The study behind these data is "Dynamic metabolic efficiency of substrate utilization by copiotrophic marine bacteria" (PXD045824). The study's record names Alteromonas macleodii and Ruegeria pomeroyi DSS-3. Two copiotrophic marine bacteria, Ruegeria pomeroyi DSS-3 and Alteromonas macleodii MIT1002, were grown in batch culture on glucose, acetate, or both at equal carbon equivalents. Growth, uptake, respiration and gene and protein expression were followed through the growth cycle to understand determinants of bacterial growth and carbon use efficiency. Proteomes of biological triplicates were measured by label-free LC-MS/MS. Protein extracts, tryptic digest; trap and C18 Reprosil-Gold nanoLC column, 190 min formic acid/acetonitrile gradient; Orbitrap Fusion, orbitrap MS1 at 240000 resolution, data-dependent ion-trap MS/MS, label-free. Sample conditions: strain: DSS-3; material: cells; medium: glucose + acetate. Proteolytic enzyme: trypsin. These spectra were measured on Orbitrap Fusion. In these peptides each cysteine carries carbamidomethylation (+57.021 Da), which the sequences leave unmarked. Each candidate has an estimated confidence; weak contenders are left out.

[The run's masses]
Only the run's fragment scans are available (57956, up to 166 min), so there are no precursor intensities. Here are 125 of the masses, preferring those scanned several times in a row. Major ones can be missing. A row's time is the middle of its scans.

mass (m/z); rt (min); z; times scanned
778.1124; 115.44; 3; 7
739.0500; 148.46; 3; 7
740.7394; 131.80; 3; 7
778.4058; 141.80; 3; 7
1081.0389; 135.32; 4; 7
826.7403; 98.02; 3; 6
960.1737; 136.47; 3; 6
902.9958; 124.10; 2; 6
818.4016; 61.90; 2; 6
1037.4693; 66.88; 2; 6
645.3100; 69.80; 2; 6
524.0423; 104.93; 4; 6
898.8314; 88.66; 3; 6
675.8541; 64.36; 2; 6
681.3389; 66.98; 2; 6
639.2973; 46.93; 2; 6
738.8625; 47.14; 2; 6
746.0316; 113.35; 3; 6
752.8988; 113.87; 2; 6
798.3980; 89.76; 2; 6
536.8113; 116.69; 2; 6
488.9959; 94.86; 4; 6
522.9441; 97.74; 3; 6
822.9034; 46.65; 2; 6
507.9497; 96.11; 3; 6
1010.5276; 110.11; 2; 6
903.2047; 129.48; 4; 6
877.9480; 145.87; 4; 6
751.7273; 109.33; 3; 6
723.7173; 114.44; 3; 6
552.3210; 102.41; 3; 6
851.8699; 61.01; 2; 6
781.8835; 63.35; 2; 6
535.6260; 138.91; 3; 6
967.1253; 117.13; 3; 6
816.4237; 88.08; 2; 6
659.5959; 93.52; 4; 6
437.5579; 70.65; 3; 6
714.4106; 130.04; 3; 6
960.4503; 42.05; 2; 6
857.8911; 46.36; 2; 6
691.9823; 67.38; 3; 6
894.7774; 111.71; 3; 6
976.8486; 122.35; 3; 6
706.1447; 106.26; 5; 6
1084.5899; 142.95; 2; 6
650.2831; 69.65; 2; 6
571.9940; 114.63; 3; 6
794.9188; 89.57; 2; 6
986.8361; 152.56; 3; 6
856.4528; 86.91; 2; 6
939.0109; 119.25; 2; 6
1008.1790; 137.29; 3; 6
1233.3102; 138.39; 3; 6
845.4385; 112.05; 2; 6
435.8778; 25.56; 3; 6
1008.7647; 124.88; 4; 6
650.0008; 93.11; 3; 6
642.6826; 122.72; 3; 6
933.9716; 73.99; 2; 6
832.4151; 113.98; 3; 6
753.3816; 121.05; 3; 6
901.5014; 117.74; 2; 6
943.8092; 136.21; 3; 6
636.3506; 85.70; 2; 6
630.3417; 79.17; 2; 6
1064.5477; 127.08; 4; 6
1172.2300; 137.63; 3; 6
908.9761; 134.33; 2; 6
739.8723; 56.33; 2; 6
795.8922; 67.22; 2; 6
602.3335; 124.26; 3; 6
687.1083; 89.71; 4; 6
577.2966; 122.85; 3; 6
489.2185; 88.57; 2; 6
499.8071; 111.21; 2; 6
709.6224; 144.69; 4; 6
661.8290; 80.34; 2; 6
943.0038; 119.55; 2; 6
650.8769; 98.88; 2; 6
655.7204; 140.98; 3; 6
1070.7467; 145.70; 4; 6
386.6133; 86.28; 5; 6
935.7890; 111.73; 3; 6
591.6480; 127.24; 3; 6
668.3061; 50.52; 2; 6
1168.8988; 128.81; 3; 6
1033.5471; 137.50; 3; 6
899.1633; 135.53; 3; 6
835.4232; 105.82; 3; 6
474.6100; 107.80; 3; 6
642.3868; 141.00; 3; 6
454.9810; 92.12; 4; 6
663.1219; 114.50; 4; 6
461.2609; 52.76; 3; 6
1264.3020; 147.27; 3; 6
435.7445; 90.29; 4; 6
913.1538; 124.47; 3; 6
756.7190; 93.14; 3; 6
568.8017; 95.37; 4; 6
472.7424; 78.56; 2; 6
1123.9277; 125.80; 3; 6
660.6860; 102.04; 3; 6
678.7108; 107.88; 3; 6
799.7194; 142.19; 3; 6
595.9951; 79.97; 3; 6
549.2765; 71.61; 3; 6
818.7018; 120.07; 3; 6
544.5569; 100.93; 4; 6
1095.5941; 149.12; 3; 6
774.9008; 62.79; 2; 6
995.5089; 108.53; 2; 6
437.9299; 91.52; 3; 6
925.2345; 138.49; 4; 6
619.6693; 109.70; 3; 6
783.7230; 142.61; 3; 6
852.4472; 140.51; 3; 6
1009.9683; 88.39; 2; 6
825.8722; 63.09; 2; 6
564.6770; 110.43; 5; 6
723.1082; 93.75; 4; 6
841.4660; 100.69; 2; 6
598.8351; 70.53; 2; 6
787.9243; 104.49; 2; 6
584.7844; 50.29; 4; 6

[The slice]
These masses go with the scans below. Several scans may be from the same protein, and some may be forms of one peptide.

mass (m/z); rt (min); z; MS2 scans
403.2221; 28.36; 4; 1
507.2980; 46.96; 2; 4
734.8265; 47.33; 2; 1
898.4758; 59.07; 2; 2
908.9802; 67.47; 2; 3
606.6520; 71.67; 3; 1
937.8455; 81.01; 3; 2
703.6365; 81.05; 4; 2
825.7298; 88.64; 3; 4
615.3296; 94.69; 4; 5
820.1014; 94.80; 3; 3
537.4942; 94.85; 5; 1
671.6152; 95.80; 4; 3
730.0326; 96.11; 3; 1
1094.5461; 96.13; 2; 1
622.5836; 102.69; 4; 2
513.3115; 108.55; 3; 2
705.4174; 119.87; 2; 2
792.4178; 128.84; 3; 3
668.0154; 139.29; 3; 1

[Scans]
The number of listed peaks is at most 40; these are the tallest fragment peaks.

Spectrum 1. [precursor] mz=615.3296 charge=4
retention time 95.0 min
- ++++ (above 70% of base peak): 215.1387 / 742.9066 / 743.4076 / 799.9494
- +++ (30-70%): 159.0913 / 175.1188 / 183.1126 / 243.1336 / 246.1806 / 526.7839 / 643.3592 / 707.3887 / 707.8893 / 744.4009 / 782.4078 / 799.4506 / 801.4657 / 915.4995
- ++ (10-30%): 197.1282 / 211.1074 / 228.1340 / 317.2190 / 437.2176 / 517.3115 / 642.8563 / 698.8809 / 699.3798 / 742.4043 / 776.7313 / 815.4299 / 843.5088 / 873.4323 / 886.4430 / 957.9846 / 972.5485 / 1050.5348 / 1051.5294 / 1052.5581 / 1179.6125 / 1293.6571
Sequences that fit:
#1 INGNEIRPGNVLEHNGGLWAAVK [fairly high]
Protein: Elongation factor P (efp, Q5LU15)
Fragment assignments: 246.1806 y2; 317.2190 y3; 801.4657 y8; 915.4995 y9; 1052.5581 y10; 526.7839 y10^2; 744.4009 y21^3; 782.4078 y22^3; 228.1340 b2; 886.4430 b17^2; 211.1074 b2-17; 159.0913 immonium W

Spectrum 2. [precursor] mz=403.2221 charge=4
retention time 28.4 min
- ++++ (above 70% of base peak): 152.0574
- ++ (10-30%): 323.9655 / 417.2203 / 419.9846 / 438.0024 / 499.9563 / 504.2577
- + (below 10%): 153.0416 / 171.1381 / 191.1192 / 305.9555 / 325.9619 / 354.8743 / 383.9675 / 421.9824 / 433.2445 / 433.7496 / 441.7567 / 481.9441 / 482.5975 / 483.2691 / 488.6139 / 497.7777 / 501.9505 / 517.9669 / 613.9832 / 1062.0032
Sequences that fit:
#1 FAQRKPHQISGGQR [low]
Protein: Spermidine/putrescine import ATP-binding protein PotA (potG, Q5LMU4), if the peptide is right
Fragment assignments: 417.2203 y4; 504.2577 y5; 433.2445 b7^2; 191.1192 a2

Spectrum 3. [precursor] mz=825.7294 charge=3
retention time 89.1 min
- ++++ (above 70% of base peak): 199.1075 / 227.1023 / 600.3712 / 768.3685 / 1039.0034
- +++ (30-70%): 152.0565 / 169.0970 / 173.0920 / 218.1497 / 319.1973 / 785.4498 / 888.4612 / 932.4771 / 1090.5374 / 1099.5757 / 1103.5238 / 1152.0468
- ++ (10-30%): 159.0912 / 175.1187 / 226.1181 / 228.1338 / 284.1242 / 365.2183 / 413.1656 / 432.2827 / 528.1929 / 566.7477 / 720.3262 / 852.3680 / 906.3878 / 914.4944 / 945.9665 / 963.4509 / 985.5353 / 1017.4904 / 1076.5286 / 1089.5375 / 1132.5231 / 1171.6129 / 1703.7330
Sequences that fit:
#1 ATPEGEDGYRIDWAEGQPALTAK [high]
Protein: Spermidine/putrescine import ATP-binding protein PotA (potG, Q5LMU4)
Fragment assignments: 218.1497 y2; 319.1973 y3; 432.2827 y4; 600.3712 y6; 785.4498 y8; 914.4944 y9; 985.5353 y10; 1171.6129 y11; 888.4612 y16^2; 945.9665 y17^2; 1039.0034 y19^2; 1103.5238 y20^2; 1152.0468 y21^2; 768.3685 y21^3; 173.0920 b2; 169.0970 PA internal; 199.1075 TP internal; 226.1181 QP internal; 227.1023 PE internal; 284.1242 PEG internal; 413.1656 PEGE internal; 528.1929 PEGED internal; 159.0912 immonium W

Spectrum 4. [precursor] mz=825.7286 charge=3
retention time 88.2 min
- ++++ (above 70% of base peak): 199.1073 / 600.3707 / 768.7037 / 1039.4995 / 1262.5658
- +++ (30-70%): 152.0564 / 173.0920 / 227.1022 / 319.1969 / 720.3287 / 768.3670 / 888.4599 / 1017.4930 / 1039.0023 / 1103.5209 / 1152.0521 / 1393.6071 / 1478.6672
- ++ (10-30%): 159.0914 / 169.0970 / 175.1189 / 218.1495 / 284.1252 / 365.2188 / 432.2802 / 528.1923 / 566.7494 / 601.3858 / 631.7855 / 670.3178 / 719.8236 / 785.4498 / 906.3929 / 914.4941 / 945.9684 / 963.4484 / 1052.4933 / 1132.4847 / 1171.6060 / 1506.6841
Same precursor as scan 3. Shared peaks include scan 3's y9, y11, y16^2, y17^2, y19^2, y20^2, y21^2 and y21^3.
Sequences that fit:
#1 ATPEGEDGYRIDWAEGQPALTAK [high]
Protein: Spermidine/putrescine import ATP-binding protein PotA (potG, Q5LMU4)
Fragment assignments: 218.1495 y2; 319.1969 y3; 432.2802 y4; 600.3707 y6; 785.4498 y8; 914.4941 y9; 1171.6060 y11; 888.4599 y16^2; 945.9684 y17^2; 1039.0023 y19^2; 1103.5209 y20^2; 1152.0521 y21^2; 768.3670 y21^3; 173.0920 b2; 284.1252 PEG internal; 528.1923 PEGED internal; 159.0914 immonium W; 768.7037 y21^3 M+1; 1039.4995 y19^2 M+1

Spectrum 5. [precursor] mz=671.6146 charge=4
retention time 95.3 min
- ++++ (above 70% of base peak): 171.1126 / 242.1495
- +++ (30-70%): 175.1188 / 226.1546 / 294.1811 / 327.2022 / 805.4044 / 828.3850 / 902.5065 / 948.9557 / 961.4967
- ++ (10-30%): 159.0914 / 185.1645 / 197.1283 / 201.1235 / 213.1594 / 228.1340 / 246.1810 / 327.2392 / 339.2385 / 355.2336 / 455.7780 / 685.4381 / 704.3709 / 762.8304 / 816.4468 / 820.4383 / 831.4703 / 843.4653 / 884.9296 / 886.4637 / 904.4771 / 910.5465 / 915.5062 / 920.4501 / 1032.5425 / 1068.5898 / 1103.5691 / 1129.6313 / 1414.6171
Sequences that fit:
#1 PKINGNEIRPGNVLEHNGGLWAAVK [low]
Protein: Elongation factor P (efp, Q5LU15), if the peptide is right
Fragment assignments: 246.1810 y2; 915.5062 y9; 226.1546 b2; 339.2385 b3; 816.4468 b15^2; 961.4967 b18-18^2; 159.0914 immonium W

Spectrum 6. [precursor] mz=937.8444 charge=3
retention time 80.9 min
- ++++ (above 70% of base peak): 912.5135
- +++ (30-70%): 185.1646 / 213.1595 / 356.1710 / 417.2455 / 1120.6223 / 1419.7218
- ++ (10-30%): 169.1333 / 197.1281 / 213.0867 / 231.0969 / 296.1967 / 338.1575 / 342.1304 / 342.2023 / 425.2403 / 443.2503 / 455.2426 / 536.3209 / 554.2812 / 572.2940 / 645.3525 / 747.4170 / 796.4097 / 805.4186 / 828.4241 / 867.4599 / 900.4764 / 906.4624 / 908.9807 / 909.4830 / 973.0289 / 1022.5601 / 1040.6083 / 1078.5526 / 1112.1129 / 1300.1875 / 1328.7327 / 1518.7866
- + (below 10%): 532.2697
Sequences that fit:
#1 IVETEPVVKGQTAANSFKPAVLDNGVK [fairly high]
Protein: Elongation factor P (efp, Q5LU15)
Fragment assignments: 417.2455 y4; 532.2697 y5; 645.3525 y6; 912.5135 y9; 1040.6083 y10; 908.9807 y18^2; 973.0289 y19^2; 1022.5601 y20^2; 1120.6223 y22^2; 1300.1875 y25^2; 213.1595 b2; 342.2023 b3; 443.2503 b4; 572.2940 b5; 1112.1129 y22-17^2; 425.2403 b4-18; 554.2812 b5-18; 185.1646 a2; 169.1333 PV-28 internal; 197.1281 PV internal; 213.0867 ET-18 internal; 231.0969 ET internal; 296.1967 PVV internal; 909.4830 y18^2 M+1
Likely co-fragmented peptide: AFHVGGNIATTPGDVVYR [z=2] - 356.1710 b3; 455.2426 b4; 536.3209 y4; 796.4097 b8; 805.4186 y7; 906.4624 y8; 1078.5526 y10; 1419.7218 y14; 1518.7866 y15

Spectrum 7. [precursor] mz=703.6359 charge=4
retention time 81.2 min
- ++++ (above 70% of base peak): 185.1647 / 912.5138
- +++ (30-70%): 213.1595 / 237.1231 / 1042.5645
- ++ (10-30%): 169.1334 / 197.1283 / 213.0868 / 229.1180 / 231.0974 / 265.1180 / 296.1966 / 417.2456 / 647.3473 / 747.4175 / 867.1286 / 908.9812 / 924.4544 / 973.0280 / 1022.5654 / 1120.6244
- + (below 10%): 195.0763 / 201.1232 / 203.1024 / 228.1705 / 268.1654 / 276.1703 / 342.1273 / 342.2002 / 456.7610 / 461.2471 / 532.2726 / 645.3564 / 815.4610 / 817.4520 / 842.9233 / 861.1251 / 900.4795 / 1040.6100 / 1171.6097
The same neutral mass as scan 6, in a different charge state and at about the same time. Recurring here: that scan's y5, y6, y9, y10, y18^2, y19^2, y20^2 and y22^2.
Sequences that fit:
#1 IVETEPVVKGQTAANSFKPAVLDNGVK [fairly high]
Protein: Elongation factor P (efp, Q5LU15)
Fragment assignments: 417.2456 y4; 532.2726 y5; 645.3564 y6; 815.4610 y8; 912.5138 y9; 456.7610 y9^2; 1040.6100 y10; 908.9812 y18^2; 973.0280 y19^2; 1022.5654 y20^2; 1120.6244 y22^2; 747.4175 y22^3; 867.1286 y25^3; 213.1595 b2; 342.2002 b3; 228.1705 y2-18; 185.1647 a2; 169.1334 PV-28 internal; 197.1283 PV internal; 201.1232 VE-28 internal; 203.1024 ET-28 internal; 213.0868 ET-18 internal; 229.1180 VE internal; 231.0974 ET internal; 268.1654 PAV internal; 276.1703 FK internal; 296.1966 PVV internal

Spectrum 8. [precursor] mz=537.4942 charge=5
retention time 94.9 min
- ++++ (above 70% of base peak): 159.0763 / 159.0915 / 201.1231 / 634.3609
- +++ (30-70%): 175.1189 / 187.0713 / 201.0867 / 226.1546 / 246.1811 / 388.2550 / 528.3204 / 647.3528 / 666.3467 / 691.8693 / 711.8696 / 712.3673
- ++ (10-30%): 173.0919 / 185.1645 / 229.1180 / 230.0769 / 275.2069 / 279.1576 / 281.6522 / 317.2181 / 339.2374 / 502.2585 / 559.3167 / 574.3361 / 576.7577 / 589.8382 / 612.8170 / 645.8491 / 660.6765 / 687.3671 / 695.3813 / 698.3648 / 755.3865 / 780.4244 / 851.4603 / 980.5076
Sequences that fit:
#1 PKINGNEIRPGNVLEHNGGLWAAVK [fairly high]
Protein: Elongation factor P (efp, Q5LU15)
Fragment assignments: 246.1811 y2; 317.2181 y3; 388.2550 y4; 574.3361 y5; 687.3671 y19^3; 226.1546 b2; 339.2374 b3; 645.8491 b12^2; 695.3813 b13^2; 666.3467 b19^3; 279.1576 y5-17^2; 159.0915 immonium W

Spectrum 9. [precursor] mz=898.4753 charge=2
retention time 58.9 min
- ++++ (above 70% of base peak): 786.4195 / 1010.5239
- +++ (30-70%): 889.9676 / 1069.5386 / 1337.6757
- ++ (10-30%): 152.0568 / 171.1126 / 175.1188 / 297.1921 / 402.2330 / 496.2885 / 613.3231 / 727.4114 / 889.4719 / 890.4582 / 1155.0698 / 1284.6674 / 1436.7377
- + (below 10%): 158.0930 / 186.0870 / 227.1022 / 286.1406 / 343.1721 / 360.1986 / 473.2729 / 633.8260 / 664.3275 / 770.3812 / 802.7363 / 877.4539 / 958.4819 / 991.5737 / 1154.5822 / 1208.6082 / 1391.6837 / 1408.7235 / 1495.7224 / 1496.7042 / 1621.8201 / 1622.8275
Sequences that fit:
#1 VAISAERPADAANAVQGR [fairly high]
Protein: Spermidine/putrescine import ATP-binding protein PotA (potG, Q5LMU4)
Fragment assignments: 175.1188 y1; 360.1986 y3; 786.4195 y8; 1069.5386 y11; 613.3231 y12^2; 171.1126 b2; 727.4114 b7; 1010.5239 b10; 633.8260 b13^2; 1337.6757 b14; 1436.7377 b15; 1621.8201 b17; 158.0930 y1-17; 343.1721 y3-17; 1208.6082 y12-17; 1495.7224 y15-17; 889.4719 precursor-18^2; 889.9676 precursor-17^2; 186.0870 AN internal; 1622.8275 b17 M+1
Likely co-fragmented peptide: GDLPPPEAATPETAKEQTAPSEAPAKS [z=3] - 286.1406 b3; 402.2330 y4; 473.2729 y5; 958.4819 y10

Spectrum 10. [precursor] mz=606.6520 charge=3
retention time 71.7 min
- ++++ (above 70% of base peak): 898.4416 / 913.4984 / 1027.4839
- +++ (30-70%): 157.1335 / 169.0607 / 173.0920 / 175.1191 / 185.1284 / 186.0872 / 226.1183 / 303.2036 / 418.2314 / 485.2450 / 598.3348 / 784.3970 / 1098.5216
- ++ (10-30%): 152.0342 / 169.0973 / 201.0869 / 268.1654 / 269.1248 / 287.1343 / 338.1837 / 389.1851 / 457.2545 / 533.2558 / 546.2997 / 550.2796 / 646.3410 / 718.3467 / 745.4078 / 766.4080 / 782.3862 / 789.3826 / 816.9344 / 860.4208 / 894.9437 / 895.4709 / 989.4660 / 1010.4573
Sequences that fit:
#1 GQTAANSFKPAVLDN[Deamidated]GVK [fairly high]
Protein: Elongation factor P (efp, Q5LU15)
Fragment assignments: 303.2036 y3; 418.2314 y4; 533.2558 y5; 646.3410 y6; 745.4078 y7; 913.4984 y9; 457.2545 y9^2; 766.4080 y15^2; 816.9344 y16^2; 186.0872 b2; 287.1343 b3; 169.0607 b2-17; 269.1248 b3-18; 268.1654 PAV internal

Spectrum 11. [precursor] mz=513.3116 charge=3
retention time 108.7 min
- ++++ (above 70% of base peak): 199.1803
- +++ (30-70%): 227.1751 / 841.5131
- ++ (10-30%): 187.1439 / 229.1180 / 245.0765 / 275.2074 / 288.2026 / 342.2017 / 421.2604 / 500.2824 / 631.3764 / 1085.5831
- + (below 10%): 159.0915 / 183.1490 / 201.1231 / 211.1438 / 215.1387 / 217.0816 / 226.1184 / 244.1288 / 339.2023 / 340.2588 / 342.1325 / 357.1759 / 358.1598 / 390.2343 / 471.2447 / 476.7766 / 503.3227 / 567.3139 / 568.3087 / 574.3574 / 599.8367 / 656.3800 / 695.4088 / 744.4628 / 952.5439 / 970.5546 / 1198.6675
Sequences that fit:
#1 LLLLDEPLGALDKK [high]
Protein: Spermidine/putrescine import ATP-binding protein PotA (potG, Q5LMU4)
Fragment assignments: 275.2074 y2; 390.2343 y3; 503.3227 y4; 574.3574 y5; 631.3764 y6; 744.4628 y7; 841.5131 y8; 421.2604 y8^2; 970.5546 y9; 1085.5831 y10; 1198.6675 y11; 599.8367 y11^2; 656.3800 y12^2; 227.1751 b2; 340.2588 b3; 952.5439 y9-18; 476.7766 y9-18^2; 199.1803 a2; 183.1490 PL-28 internal; 201.1231 LD-28 internal; 211.1438 PL internal; 217.0816 DE-28 internal; 229.1180 LD internal; 244.1288 DK internal; 245.0765 DE internal; 339.2023 PLGA internal; 342.2017 LLD internal; 357.1759 GALD internal; 358.1598 LDE internal; 471.2447 LLDE internal; 567.3139 PLGALD internal

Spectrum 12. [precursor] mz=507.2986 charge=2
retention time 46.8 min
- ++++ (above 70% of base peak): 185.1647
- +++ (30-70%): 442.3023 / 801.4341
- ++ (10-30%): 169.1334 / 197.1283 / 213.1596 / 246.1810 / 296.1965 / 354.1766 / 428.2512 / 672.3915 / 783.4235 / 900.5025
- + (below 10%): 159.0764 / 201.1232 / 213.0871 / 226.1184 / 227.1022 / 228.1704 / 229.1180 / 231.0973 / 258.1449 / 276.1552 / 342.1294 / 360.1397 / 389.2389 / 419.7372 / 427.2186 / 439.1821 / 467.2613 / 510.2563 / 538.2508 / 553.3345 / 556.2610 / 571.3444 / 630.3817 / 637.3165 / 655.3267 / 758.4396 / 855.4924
Sequences that fit:
#1 IVETEPVVK [high]
Protein: Elongation factor P (efp, Q5LU15)
Fragment assignments: 246.1810 y2; 442.3023 y4; 571.3444 y5; 672.3915 y6; 801.4341 y7; 900.5025 y8; 213.1596 b2; 228.1704 y2-18; 553.3345 y5-18; 783.4235 y7-18; 185.1647 a2; 169.1334 PV-28 internal; 197.1283 PV internal; 201.1232 VE-28 internal; 213.0871 ET-18 internal; 227.1022 EP internal; 229.1180 VE internal; 231.0973 ET internal; 296.1965 PVV internal; 342.1294 ETE-18 internal; 360.1397 ETE internal; 427.2186 TEPV internal

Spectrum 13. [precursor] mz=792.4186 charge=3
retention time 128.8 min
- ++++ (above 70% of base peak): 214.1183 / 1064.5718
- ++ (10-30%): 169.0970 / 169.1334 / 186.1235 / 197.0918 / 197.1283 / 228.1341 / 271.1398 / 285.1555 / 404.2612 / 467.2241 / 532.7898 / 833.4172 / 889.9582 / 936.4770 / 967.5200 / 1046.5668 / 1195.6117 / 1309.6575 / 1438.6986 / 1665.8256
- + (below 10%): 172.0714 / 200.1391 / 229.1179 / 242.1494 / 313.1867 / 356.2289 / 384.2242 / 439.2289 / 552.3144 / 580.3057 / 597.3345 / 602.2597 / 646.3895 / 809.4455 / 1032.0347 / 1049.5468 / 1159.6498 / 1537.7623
Sequences that fit: no confident match

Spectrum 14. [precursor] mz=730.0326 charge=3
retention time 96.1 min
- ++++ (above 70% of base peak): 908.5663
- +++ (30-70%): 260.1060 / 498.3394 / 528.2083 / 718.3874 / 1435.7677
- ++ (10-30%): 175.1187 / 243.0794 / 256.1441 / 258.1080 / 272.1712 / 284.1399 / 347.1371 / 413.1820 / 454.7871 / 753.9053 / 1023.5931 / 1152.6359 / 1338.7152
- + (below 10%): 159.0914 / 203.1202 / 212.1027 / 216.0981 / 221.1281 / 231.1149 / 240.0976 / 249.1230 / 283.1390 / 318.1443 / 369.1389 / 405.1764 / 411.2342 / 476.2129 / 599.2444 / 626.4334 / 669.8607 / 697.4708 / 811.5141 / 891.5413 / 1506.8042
Sequences that fit:
#1 MQSSTFAPWEDPNAKPLIR [high]
Protein: Spermidine/putrescine import ATP-binding protein PotA (potG, Q5LMU4)
Fragment assignments: 175.1187 y1; 498.3394 y4; 626.4334 y5; 697.4708 y6; 811.5141 y7; 908.5663 y8; 454.7871 y8^2; 1023.5931 y9; 1152.6359 y10; 1338.7152 y11; 669.8607 y11^2; 1435.7677 y12; 718.3874 y12^2; 1506.8042 y13; 753.9053 y13^2; 260.1060 b2; 347.1371 b3; 891.5413 y8-17; 243.0794 b2-17; 212.1027 PN internal; 216.0981 QS internal; 221.1281 TF-28 internal; 249.1230 TF internal; 256.1441 PW-28 internal; 283.1390 PNA internal; 284.1399 PW internal; 411.2342 PNAK internal; 413.1820 PWE internal; 528.2083 PWED internal; 159.0914 immonium W

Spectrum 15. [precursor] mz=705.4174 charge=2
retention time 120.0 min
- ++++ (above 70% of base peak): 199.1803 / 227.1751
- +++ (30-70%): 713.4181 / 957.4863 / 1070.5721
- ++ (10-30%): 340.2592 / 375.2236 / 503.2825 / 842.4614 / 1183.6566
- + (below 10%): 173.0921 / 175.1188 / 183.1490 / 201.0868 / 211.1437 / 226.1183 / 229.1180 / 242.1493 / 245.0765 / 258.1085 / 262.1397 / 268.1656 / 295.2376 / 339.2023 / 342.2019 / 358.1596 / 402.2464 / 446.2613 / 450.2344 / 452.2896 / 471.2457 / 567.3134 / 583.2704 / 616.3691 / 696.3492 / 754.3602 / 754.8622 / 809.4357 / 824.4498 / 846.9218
Relative to scan 11, this peptide measures about 128.09 Da lighter. The peaks in common include scan 11's b2 and b3. Shifted by that mass: scan 11's y3 to 262.1397 (y2 here), y4 to 375.2236 (y3 here), y5 to 446.2613 (y4 here), y6 to 503.2825 (y5 here), y7 to 616.3691 (y6 here).
Sequences that fit:
#1 LLLLDEPLGALDK [high]
Protein: Spermidine/putrescine import ATP-binding protein PotA (potG, Q5LMU4)
Fragment assignments: 262.1397 y2; 375.2236 y3; 446.2613 y4; 503.2825 y5; 616.3691 y6; 713.4181 y7; 842.4614 y8; 957.4863 y9; 1070.5721 y10; 1183.6566 y11; 227.1751 b2; 340.2592 b3; 824.4498 y8-18; 199.1803 a2; 183.1490 PL-28 internal; 211.1437 PL internal; 229.1180 LD internal; 242.1493 LGA internal; 245.0765 DE internal; 268.1656 PLG internal; 339.2023 PLGA internal; 342.2019 LLD internal; 358.1596 LDE internal; 452.2896 PLGAL internal; 471.2457 LLDE internal; 567.3134 PLGALD internal

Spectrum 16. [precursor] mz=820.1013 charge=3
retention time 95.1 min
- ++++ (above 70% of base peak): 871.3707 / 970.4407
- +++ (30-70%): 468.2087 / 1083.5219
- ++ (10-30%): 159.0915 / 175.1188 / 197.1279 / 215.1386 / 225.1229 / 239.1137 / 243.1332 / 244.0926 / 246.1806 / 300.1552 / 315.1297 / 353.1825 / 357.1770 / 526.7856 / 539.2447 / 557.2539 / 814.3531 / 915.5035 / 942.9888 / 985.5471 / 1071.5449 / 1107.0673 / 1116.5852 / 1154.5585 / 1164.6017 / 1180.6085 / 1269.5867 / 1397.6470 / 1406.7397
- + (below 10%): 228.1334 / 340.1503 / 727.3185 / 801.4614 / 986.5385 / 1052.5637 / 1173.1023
The same neutral mass as scan 1, in a different charge state and at about the same time. Shared peaks include scan 1's b2, y2, y8, y9, y10 and y10^2.
Sequences that fit:
#1 INGNEIRPGNVLEHNGGLWAAVK [fairly high]
Protein: Elongation factor P (efp, Q5LU15)
Fragment assignments: 246.1806 y2; 801.4614 y8; 915.5035 y9; 1052.5637 y10; 526.7856 y10^2; 1173.1023 y22^2; 228.1334 b2; 1164.6017 b11; 1406.7397 b13; 942.9888 b18^2; 1071.5449 b20^2; 1107.0673 b21^2; 357.1770 NEI internal; 159.0915 immonium W
Likely co-fragmented peptide: ELGADAIVGSFCGTSR [z=2] - 175.1188 y1; 243.1332 b2; 300.1552 b3; 557.2539 b6; 727.3185 y6; 814.3531 y7; 871.3707 y8; 970.4407 y9; 1083.5219 y10; 1154.5585 y11; 1269.5867 y12; 1397.6470 y14

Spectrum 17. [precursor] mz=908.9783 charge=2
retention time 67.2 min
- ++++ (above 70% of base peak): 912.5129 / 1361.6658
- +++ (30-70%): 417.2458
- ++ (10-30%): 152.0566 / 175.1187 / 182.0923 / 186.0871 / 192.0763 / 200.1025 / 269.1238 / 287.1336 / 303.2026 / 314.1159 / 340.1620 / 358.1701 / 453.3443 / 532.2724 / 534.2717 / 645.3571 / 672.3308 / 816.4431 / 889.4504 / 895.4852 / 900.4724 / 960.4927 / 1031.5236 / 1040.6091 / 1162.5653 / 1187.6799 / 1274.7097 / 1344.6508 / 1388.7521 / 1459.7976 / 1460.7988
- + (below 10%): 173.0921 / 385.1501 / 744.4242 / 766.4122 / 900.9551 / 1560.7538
Compared with scan 10, this peptide measures about 0.99 Da lighter. The peaks in common include scan 10's b2, b3 and y3. Shifted by that mass: scan 10's y4 to 417.2458, y5 to 532.2724, y6 to 645.3571, y7 to 744.4242, y9 to 912.5129.
Sequences that fit:
#1 GQTAANSFKPAVLDNGVK [high]
Protein: Elongation factor P (efp, Q5LU15)
Fragment assignments: 303.2026 y3; 417.2458 y4; 532.2724 y5; 645.3571 y6; 744.4242 y7; 912.5129 y9; 1040.6091 y10; 1187.6799 y11; 1274.7097 y12; 1388.7521 y13; 1459.7976 y14; 816.4431 y16^2; 186.0871 b2; 287.1336 b3; 358.1701 b4; 895.4852 y9-17; 269.1238 b3-18; 340.1620 b4-18; 900.4724 precursor-17^2; 173.0921 TA internal; 1460.7988 y14 M+1

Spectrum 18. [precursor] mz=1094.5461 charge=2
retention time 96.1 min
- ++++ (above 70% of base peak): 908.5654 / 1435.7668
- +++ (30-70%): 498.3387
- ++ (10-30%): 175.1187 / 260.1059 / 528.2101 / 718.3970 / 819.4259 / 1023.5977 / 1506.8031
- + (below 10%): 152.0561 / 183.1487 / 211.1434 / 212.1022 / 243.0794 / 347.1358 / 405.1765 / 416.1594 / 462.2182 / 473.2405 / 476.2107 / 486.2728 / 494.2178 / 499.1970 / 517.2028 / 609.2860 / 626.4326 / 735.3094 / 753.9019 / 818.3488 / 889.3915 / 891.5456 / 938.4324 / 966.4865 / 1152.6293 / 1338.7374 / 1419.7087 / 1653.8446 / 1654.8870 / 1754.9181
Same neutral mass as scan 14, in a different charge state and at about the same time. Recurring here: scan 14's y4, y5, y8, y9, y10, y12, y13 and y13^2.
Sequences that fit:
#1 MQSSTFAPWEDPNAKPLIR [high]
Protein: Spermidine/putrescine import ATP-binding protein PotA (potG, Q5LMU4)
Fragment assignments: 175.1187 y1; 498.3387 y4; 626.4326 y5; 908.5654 y8; 1023.5977 y9; 1152.6293 y10; 1435.7668 y12; 1506.8031 y13; 753.9019 y13^2; 1754.9181 y15; 260.1059 b2; 347.1358 b3; 891.5456 y8-17; 243.0794 b2-17; 416.1594 b4-18; 517.2028 b5-18; 735.3094 b7-18; 183.1487 PL-28 internal; 211.1434 PL internal; 212.1022 PN internal; 528.2101 PWED internal

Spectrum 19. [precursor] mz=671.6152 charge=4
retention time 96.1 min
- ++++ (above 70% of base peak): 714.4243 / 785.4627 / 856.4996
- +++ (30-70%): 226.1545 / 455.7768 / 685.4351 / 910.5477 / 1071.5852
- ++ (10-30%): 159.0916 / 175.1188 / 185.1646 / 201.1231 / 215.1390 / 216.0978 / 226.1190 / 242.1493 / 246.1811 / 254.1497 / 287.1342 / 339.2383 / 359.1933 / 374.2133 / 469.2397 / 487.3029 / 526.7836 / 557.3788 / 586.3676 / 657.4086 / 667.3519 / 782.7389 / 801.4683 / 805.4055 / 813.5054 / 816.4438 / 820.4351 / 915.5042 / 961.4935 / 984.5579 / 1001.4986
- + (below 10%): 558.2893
The same neutral mass as scan 8, at another charge. Shared peaks include scan 8's b2, b3 and y2.
Sequences that fit:
#1 PKINGNEIRPGNVLEHNGGLWAAVK [fairly high]
Protein: Elongation factor P (efp, Q5LU15)
Fragment assignments: 246.1811 y2; 801.4683 y8; 915.5042 y9; 526.7836 y10^2; 226.1545 b2; 339.2383 b3; 816.4438 b15^2; 961.4935 b18-18^2; 667.3519 precursor-17^4; 159.0916 immonium W

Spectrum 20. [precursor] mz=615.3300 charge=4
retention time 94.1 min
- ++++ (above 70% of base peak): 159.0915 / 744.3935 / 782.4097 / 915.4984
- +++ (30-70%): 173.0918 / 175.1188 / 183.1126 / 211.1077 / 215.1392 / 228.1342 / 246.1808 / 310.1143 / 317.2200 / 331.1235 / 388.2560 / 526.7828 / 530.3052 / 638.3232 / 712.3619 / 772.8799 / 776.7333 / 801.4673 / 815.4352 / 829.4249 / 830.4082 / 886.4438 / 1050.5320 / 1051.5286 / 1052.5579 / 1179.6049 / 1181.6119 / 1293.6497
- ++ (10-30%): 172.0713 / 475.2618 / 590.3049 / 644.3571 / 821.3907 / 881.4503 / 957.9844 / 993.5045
The same precursor as scan 1. The peaks in common include that scan's y2, y3, y8, y9, y10, y10^2, y21^3 and y22^3.
Sequences that fit:
#1 INGNEIRPGNVLEHNGGLWAAVK [high]
Protein: Elongation factor P (efp, Q5LU15)
Fragment assignments: 246.1808 y2; 317.2200 y3; 388.2560 y4; 801.4673 y8; 915.4984 y9; 1052.5579 y10; 526.7828 y10^2; 1181.6119 y11; 644.3571 y18^3; 744.3935 y21^3; 782.4097 y22^3; 228.1342 b2; 829.4249 b15^2; 886.4438 b17^2; 211.1077 b2-17; 172.0713 NG internal; 159.0915 immonium W

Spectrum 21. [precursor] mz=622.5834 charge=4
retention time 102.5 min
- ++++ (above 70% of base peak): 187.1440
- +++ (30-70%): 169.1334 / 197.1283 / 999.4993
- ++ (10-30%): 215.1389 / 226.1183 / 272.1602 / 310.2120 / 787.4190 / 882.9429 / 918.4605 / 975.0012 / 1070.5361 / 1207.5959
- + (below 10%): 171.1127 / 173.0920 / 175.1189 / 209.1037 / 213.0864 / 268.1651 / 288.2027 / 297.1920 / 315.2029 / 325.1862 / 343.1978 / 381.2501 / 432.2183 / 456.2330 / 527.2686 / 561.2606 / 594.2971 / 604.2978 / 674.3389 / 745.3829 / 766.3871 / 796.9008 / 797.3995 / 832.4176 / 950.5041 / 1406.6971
Sequences that fit:
#1 TIGAPVLATASVAQHAPDLFASHGR [high]
Protein: Adenylate/guanylate cyclase (SPO0751, Q5LVF1)
Fragment assignments: 175.1189 y1; 456.2330 y4; 527.2686 y5; 674.3389 y6; 787.4190 y7; 999.4993 y9; 1070.5361 y10; 1207.5959 y11; 604.2978 y11^2; 1406.6971 y13; 796.9008 y15^2; 832.4176 y16^2; 882.9429 y17^2; 918.4605 y18^2; 975.0012 y19^2; 215.1389 b2; 272.1602 b3; 343.1978 b4; 197.1283 b2-18; 325.1862 b4-18; 187.1440 a2; 315.2029 a4; 171.1127 IG internal; 173.0920 AT internal; 209.1037 HA internal; 213.0864 PD internal; 226.1183 GAP internal; 268.1651 APV internal; 310.2120 PVL internal; 381.2501 APVL internal; 797.3995 y15^2 M+1

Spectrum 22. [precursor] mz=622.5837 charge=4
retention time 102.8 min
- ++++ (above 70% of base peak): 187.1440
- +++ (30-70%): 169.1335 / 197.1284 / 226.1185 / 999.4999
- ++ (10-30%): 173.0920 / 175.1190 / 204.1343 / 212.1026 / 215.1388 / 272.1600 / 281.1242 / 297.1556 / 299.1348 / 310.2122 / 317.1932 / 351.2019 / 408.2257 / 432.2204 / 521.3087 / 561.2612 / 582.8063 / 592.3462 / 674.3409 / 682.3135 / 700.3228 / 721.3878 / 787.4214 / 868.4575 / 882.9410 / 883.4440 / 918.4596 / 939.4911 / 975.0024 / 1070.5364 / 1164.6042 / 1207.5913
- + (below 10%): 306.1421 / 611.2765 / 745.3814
The same precursor as scan 21 and at about the same time. Recurring here: scan 21's y6, y7, y9, y10, y11, y17^2, y18^2 and y19^2.
Sequences that fit:
#1 TIGAPVLATASVAQHAPDLFASHGR [fairly high]
Protein: Adenylate/guanylate cyclase (SPO0751, Q5LVF1)
Fragment assignments: 175.1190 y1; 674.3409 y6; 787.4214 y7; 999.4999 y9; 1070.5364 y10; 1207.5913 y11; 882.9410 y17^2; 918.4596 y18^2; 975.0024 y19^2; 215.1388 b2; 272.1600 b3; 197.1284 b2-18; 521.3087 b6-18; 187.1440 a2; 226.1185 GAP internal; 306.1421 FAS internal; 310.2122 PVL internal; 883.4440 y17^2 M+1
Likely co-fragmented peptide: TAASPNSAPQAFEALGFGK [z=3] - 173.0920 b2; 204.1343 y2; 351.2019 y3; 408.2257 y4; 592.3462 y6; 700.3228 b8; 721.3878 y7; 868.4575 y8; 939.4911 y9; 1164.6042 y11

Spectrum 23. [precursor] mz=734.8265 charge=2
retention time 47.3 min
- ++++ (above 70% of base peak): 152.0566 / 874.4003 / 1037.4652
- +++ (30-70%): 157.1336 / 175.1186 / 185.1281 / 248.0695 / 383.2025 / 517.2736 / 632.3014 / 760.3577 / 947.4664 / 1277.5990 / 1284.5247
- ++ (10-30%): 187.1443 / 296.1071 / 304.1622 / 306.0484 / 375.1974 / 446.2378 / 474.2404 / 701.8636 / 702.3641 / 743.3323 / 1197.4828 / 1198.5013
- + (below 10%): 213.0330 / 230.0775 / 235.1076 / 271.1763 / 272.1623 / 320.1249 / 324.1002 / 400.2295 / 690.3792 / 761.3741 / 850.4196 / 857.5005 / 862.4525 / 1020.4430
Sequences that fit:
#1 ALSCYNQDAAAER [high]
Protein: DUF4407 domain-containing protein (HW564_14680, A0A850LJP9)
Fragment assignments: 175.1186 y1; 304.1622 y2; 375.1974 y3; 446.2378 y4; 517.2736 y5; 632.3014 y6; 760.3577 y7; 874.4003 y8; 1037.4652 y9; 1197.4828 y10; 1284.5247 y11; 185.1281 b2; 272.1623 b3; 743.3323 y7-17; 1020.4430 y9-17; 157.1336 a2; 248.0695 SC internal; 296.1071 CY-28 internal; 324.1002 CY internal

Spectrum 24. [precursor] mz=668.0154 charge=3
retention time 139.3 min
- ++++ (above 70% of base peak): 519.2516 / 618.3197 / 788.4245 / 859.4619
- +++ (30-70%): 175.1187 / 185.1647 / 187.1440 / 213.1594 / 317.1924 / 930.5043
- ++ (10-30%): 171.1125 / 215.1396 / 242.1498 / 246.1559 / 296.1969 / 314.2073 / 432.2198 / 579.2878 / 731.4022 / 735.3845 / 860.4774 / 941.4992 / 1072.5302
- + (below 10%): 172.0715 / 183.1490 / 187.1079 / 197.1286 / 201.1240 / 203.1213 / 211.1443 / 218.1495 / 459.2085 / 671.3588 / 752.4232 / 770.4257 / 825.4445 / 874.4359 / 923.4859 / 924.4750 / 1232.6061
Sequences that fit:
#1 LVTIEDVGNMAAGLVSDAAR [high]
Protein: Enoyl-[acyl-carrier-protein] reductase [NADH] (fabI-1, Q5LWR9)
Fragment assignments: 175.1187 y1; 246.1559 y2; 317.1924 y3; 432.2198 y4; 519.2516 y5; 618.3197 y6; 731.4022 y7; 788.4245 y8; 859.4619 y9; 930.5043 y10; 1232.6061 y13; 213.1594 b2; 314.2073 b3; 671.3588 b6; 770.4257 b7; 941.4992 b9; 1072.5302 b10; 579.2878 y12-18^2; 296.1969 b3-18; 752.4232 b7-18; 923.4859 b9-18; 185.1647 a2; 171.1125 GL internal; 172.0715 GN internal; 187.1079 VS internal; 187.1440 TI-28 internal; 197.1286 TI-18 internal; 201.1240 VT internal; 215.1396 TI internal; 242.1498 AGL internal; 459.2085 TIED internal

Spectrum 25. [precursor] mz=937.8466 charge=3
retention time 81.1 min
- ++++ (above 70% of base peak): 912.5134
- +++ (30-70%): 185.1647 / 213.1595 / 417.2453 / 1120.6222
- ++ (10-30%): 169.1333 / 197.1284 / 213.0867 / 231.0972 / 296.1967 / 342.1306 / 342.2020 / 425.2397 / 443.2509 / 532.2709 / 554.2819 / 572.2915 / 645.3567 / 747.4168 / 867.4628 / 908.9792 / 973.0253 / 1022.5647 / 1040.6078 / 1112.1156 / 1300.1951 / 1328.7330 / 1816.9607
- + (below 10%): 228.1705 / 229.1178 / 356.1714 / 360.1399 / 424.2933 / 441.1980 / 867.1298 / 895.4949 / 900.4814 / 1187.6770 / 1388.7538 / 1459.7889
The same neutral mass as scan 7, in a different charge state and at about the same time. Recurring here: scan 7's y6, y9, y10, y18^2, y19^2, y20^2, y22^2 and y25^3.
Sequences that fit:
#1 IVETEPVVKGQTAANSFKPAVLDNGVK [high]
Protein: Elongation factor P (efp, Q5LU15)
Fragment assignments: 417.2453 y4; 532.2709 y5; 645.3567 y6; 912.5134 y9; 1040.6078 y10; 1187.6770 y11; 1388.7538 y13; 1459.7889 y14; 1816.9607 y18; 908.9792 y18^2; 973.0253 y19^2; 1022.5647 y20^2; 1120.6222 y22^2; 1300.1951 y25^2; 867.1298 y25^3; 213.1595 b2; 342.2020 b3; 443.2509 b4; 572.2915 b5; 228.1705 y2-18; 895.4949 y9-17; 1112.1156 y22-17^2; 425.2397 b4-18; 554.2819 b5-18; 185.1647 a2; 169.1333 PV-28 internal; 197.1284 PV internal; 213.0867 ET-18 internal; 229.1178 VE internal; 231.0972 ET internal; 296.1967 PVV internal; 342.1306 ETE-18 internal; 360.1399 ETE internal; 424.2933 PVVK internal; 867.4628 y25^3 M+1

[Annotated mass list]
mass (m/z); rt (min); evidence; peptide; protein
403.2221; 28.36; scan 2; FAQRKPHQISGGQR (uncertain); potG, if the peptide is right
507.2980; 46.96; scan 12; IVETEPVVK; efp
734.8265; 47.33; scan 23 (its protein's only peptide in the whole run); ALSCYNQDAAAER; DUF4407 domain-containing protein (A0A850LJP9) (rests on one peptide)
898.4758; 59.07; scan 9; VAISAERPADAANAVQGR; potG
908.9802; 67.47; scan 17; GQTAANSFKPAVLDNGVK; efp
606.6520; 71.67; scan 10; GQTAANSFKPAVLDN[Deamidated]GVK; efp
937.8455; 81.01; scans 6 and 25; IVETEPVVKGQTAANSFKPAVLDNGVK; efp
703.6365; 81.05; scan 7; IVETEPVVKGQTAANSFKPAVLDNGVK; efp
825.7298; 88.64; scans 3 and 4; ATPEGEDGYRIDWAEGQPALTAK; potG
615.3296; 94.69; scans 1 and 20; INGNEIRPGNVLEHNGGLWAAVK; efp
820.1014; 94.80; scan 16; INGNEIRPGNVLEHNGGLWAAVK; efp
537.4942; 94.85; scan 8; PKINGNEIRPGNVLEHNGGLWAAVK; efp
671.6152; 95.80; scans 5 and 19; PKINGNEIRPGNVLEHNGGLWAAVK; efp
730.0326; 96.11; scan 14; MQSSTFAPWEDPNAKPLIR; potG
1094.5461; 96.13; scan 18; MQSSTFAPWEDPNAKPLIR; potG
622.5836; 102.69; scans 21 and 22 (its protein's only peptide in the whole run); TIGAPVLATASVAQHAPDLFASHGR; Adenylate/guanylate cyclase (Q5LVF1) (rests on one peptide)
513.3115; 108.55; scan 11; LLLLDEPLGALDKK; potG
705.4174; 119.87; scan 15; LLLLDEPLGALDK; potG
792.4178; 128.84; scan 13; unknown; -
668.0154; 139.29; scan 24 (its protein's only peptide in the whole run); LVTIEDVGNMAAGLVSDAAR; fabI-1 (rests on one peptide)

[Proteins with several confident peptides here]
- Scans 1, 6, 7, 8, 10, 12, 16, 17, 19, 20 and 25: 5 peptides of Elongation factor P (efp, Q5LU15). These scans cover residues 2-26 and 135-161 of its 187 residues. Scan 5 may belong here too.
- Scans 3, 4, 9, 11, 14, 15 and 18: 5 peptides of Spermidine/putrescine import ATP-binding protein PotA (potG, Q5LMU4). These scans cover residues 1-19, 168-181, 258-280 and 300-317 of its 375 residues. Scan 2 may belong here too.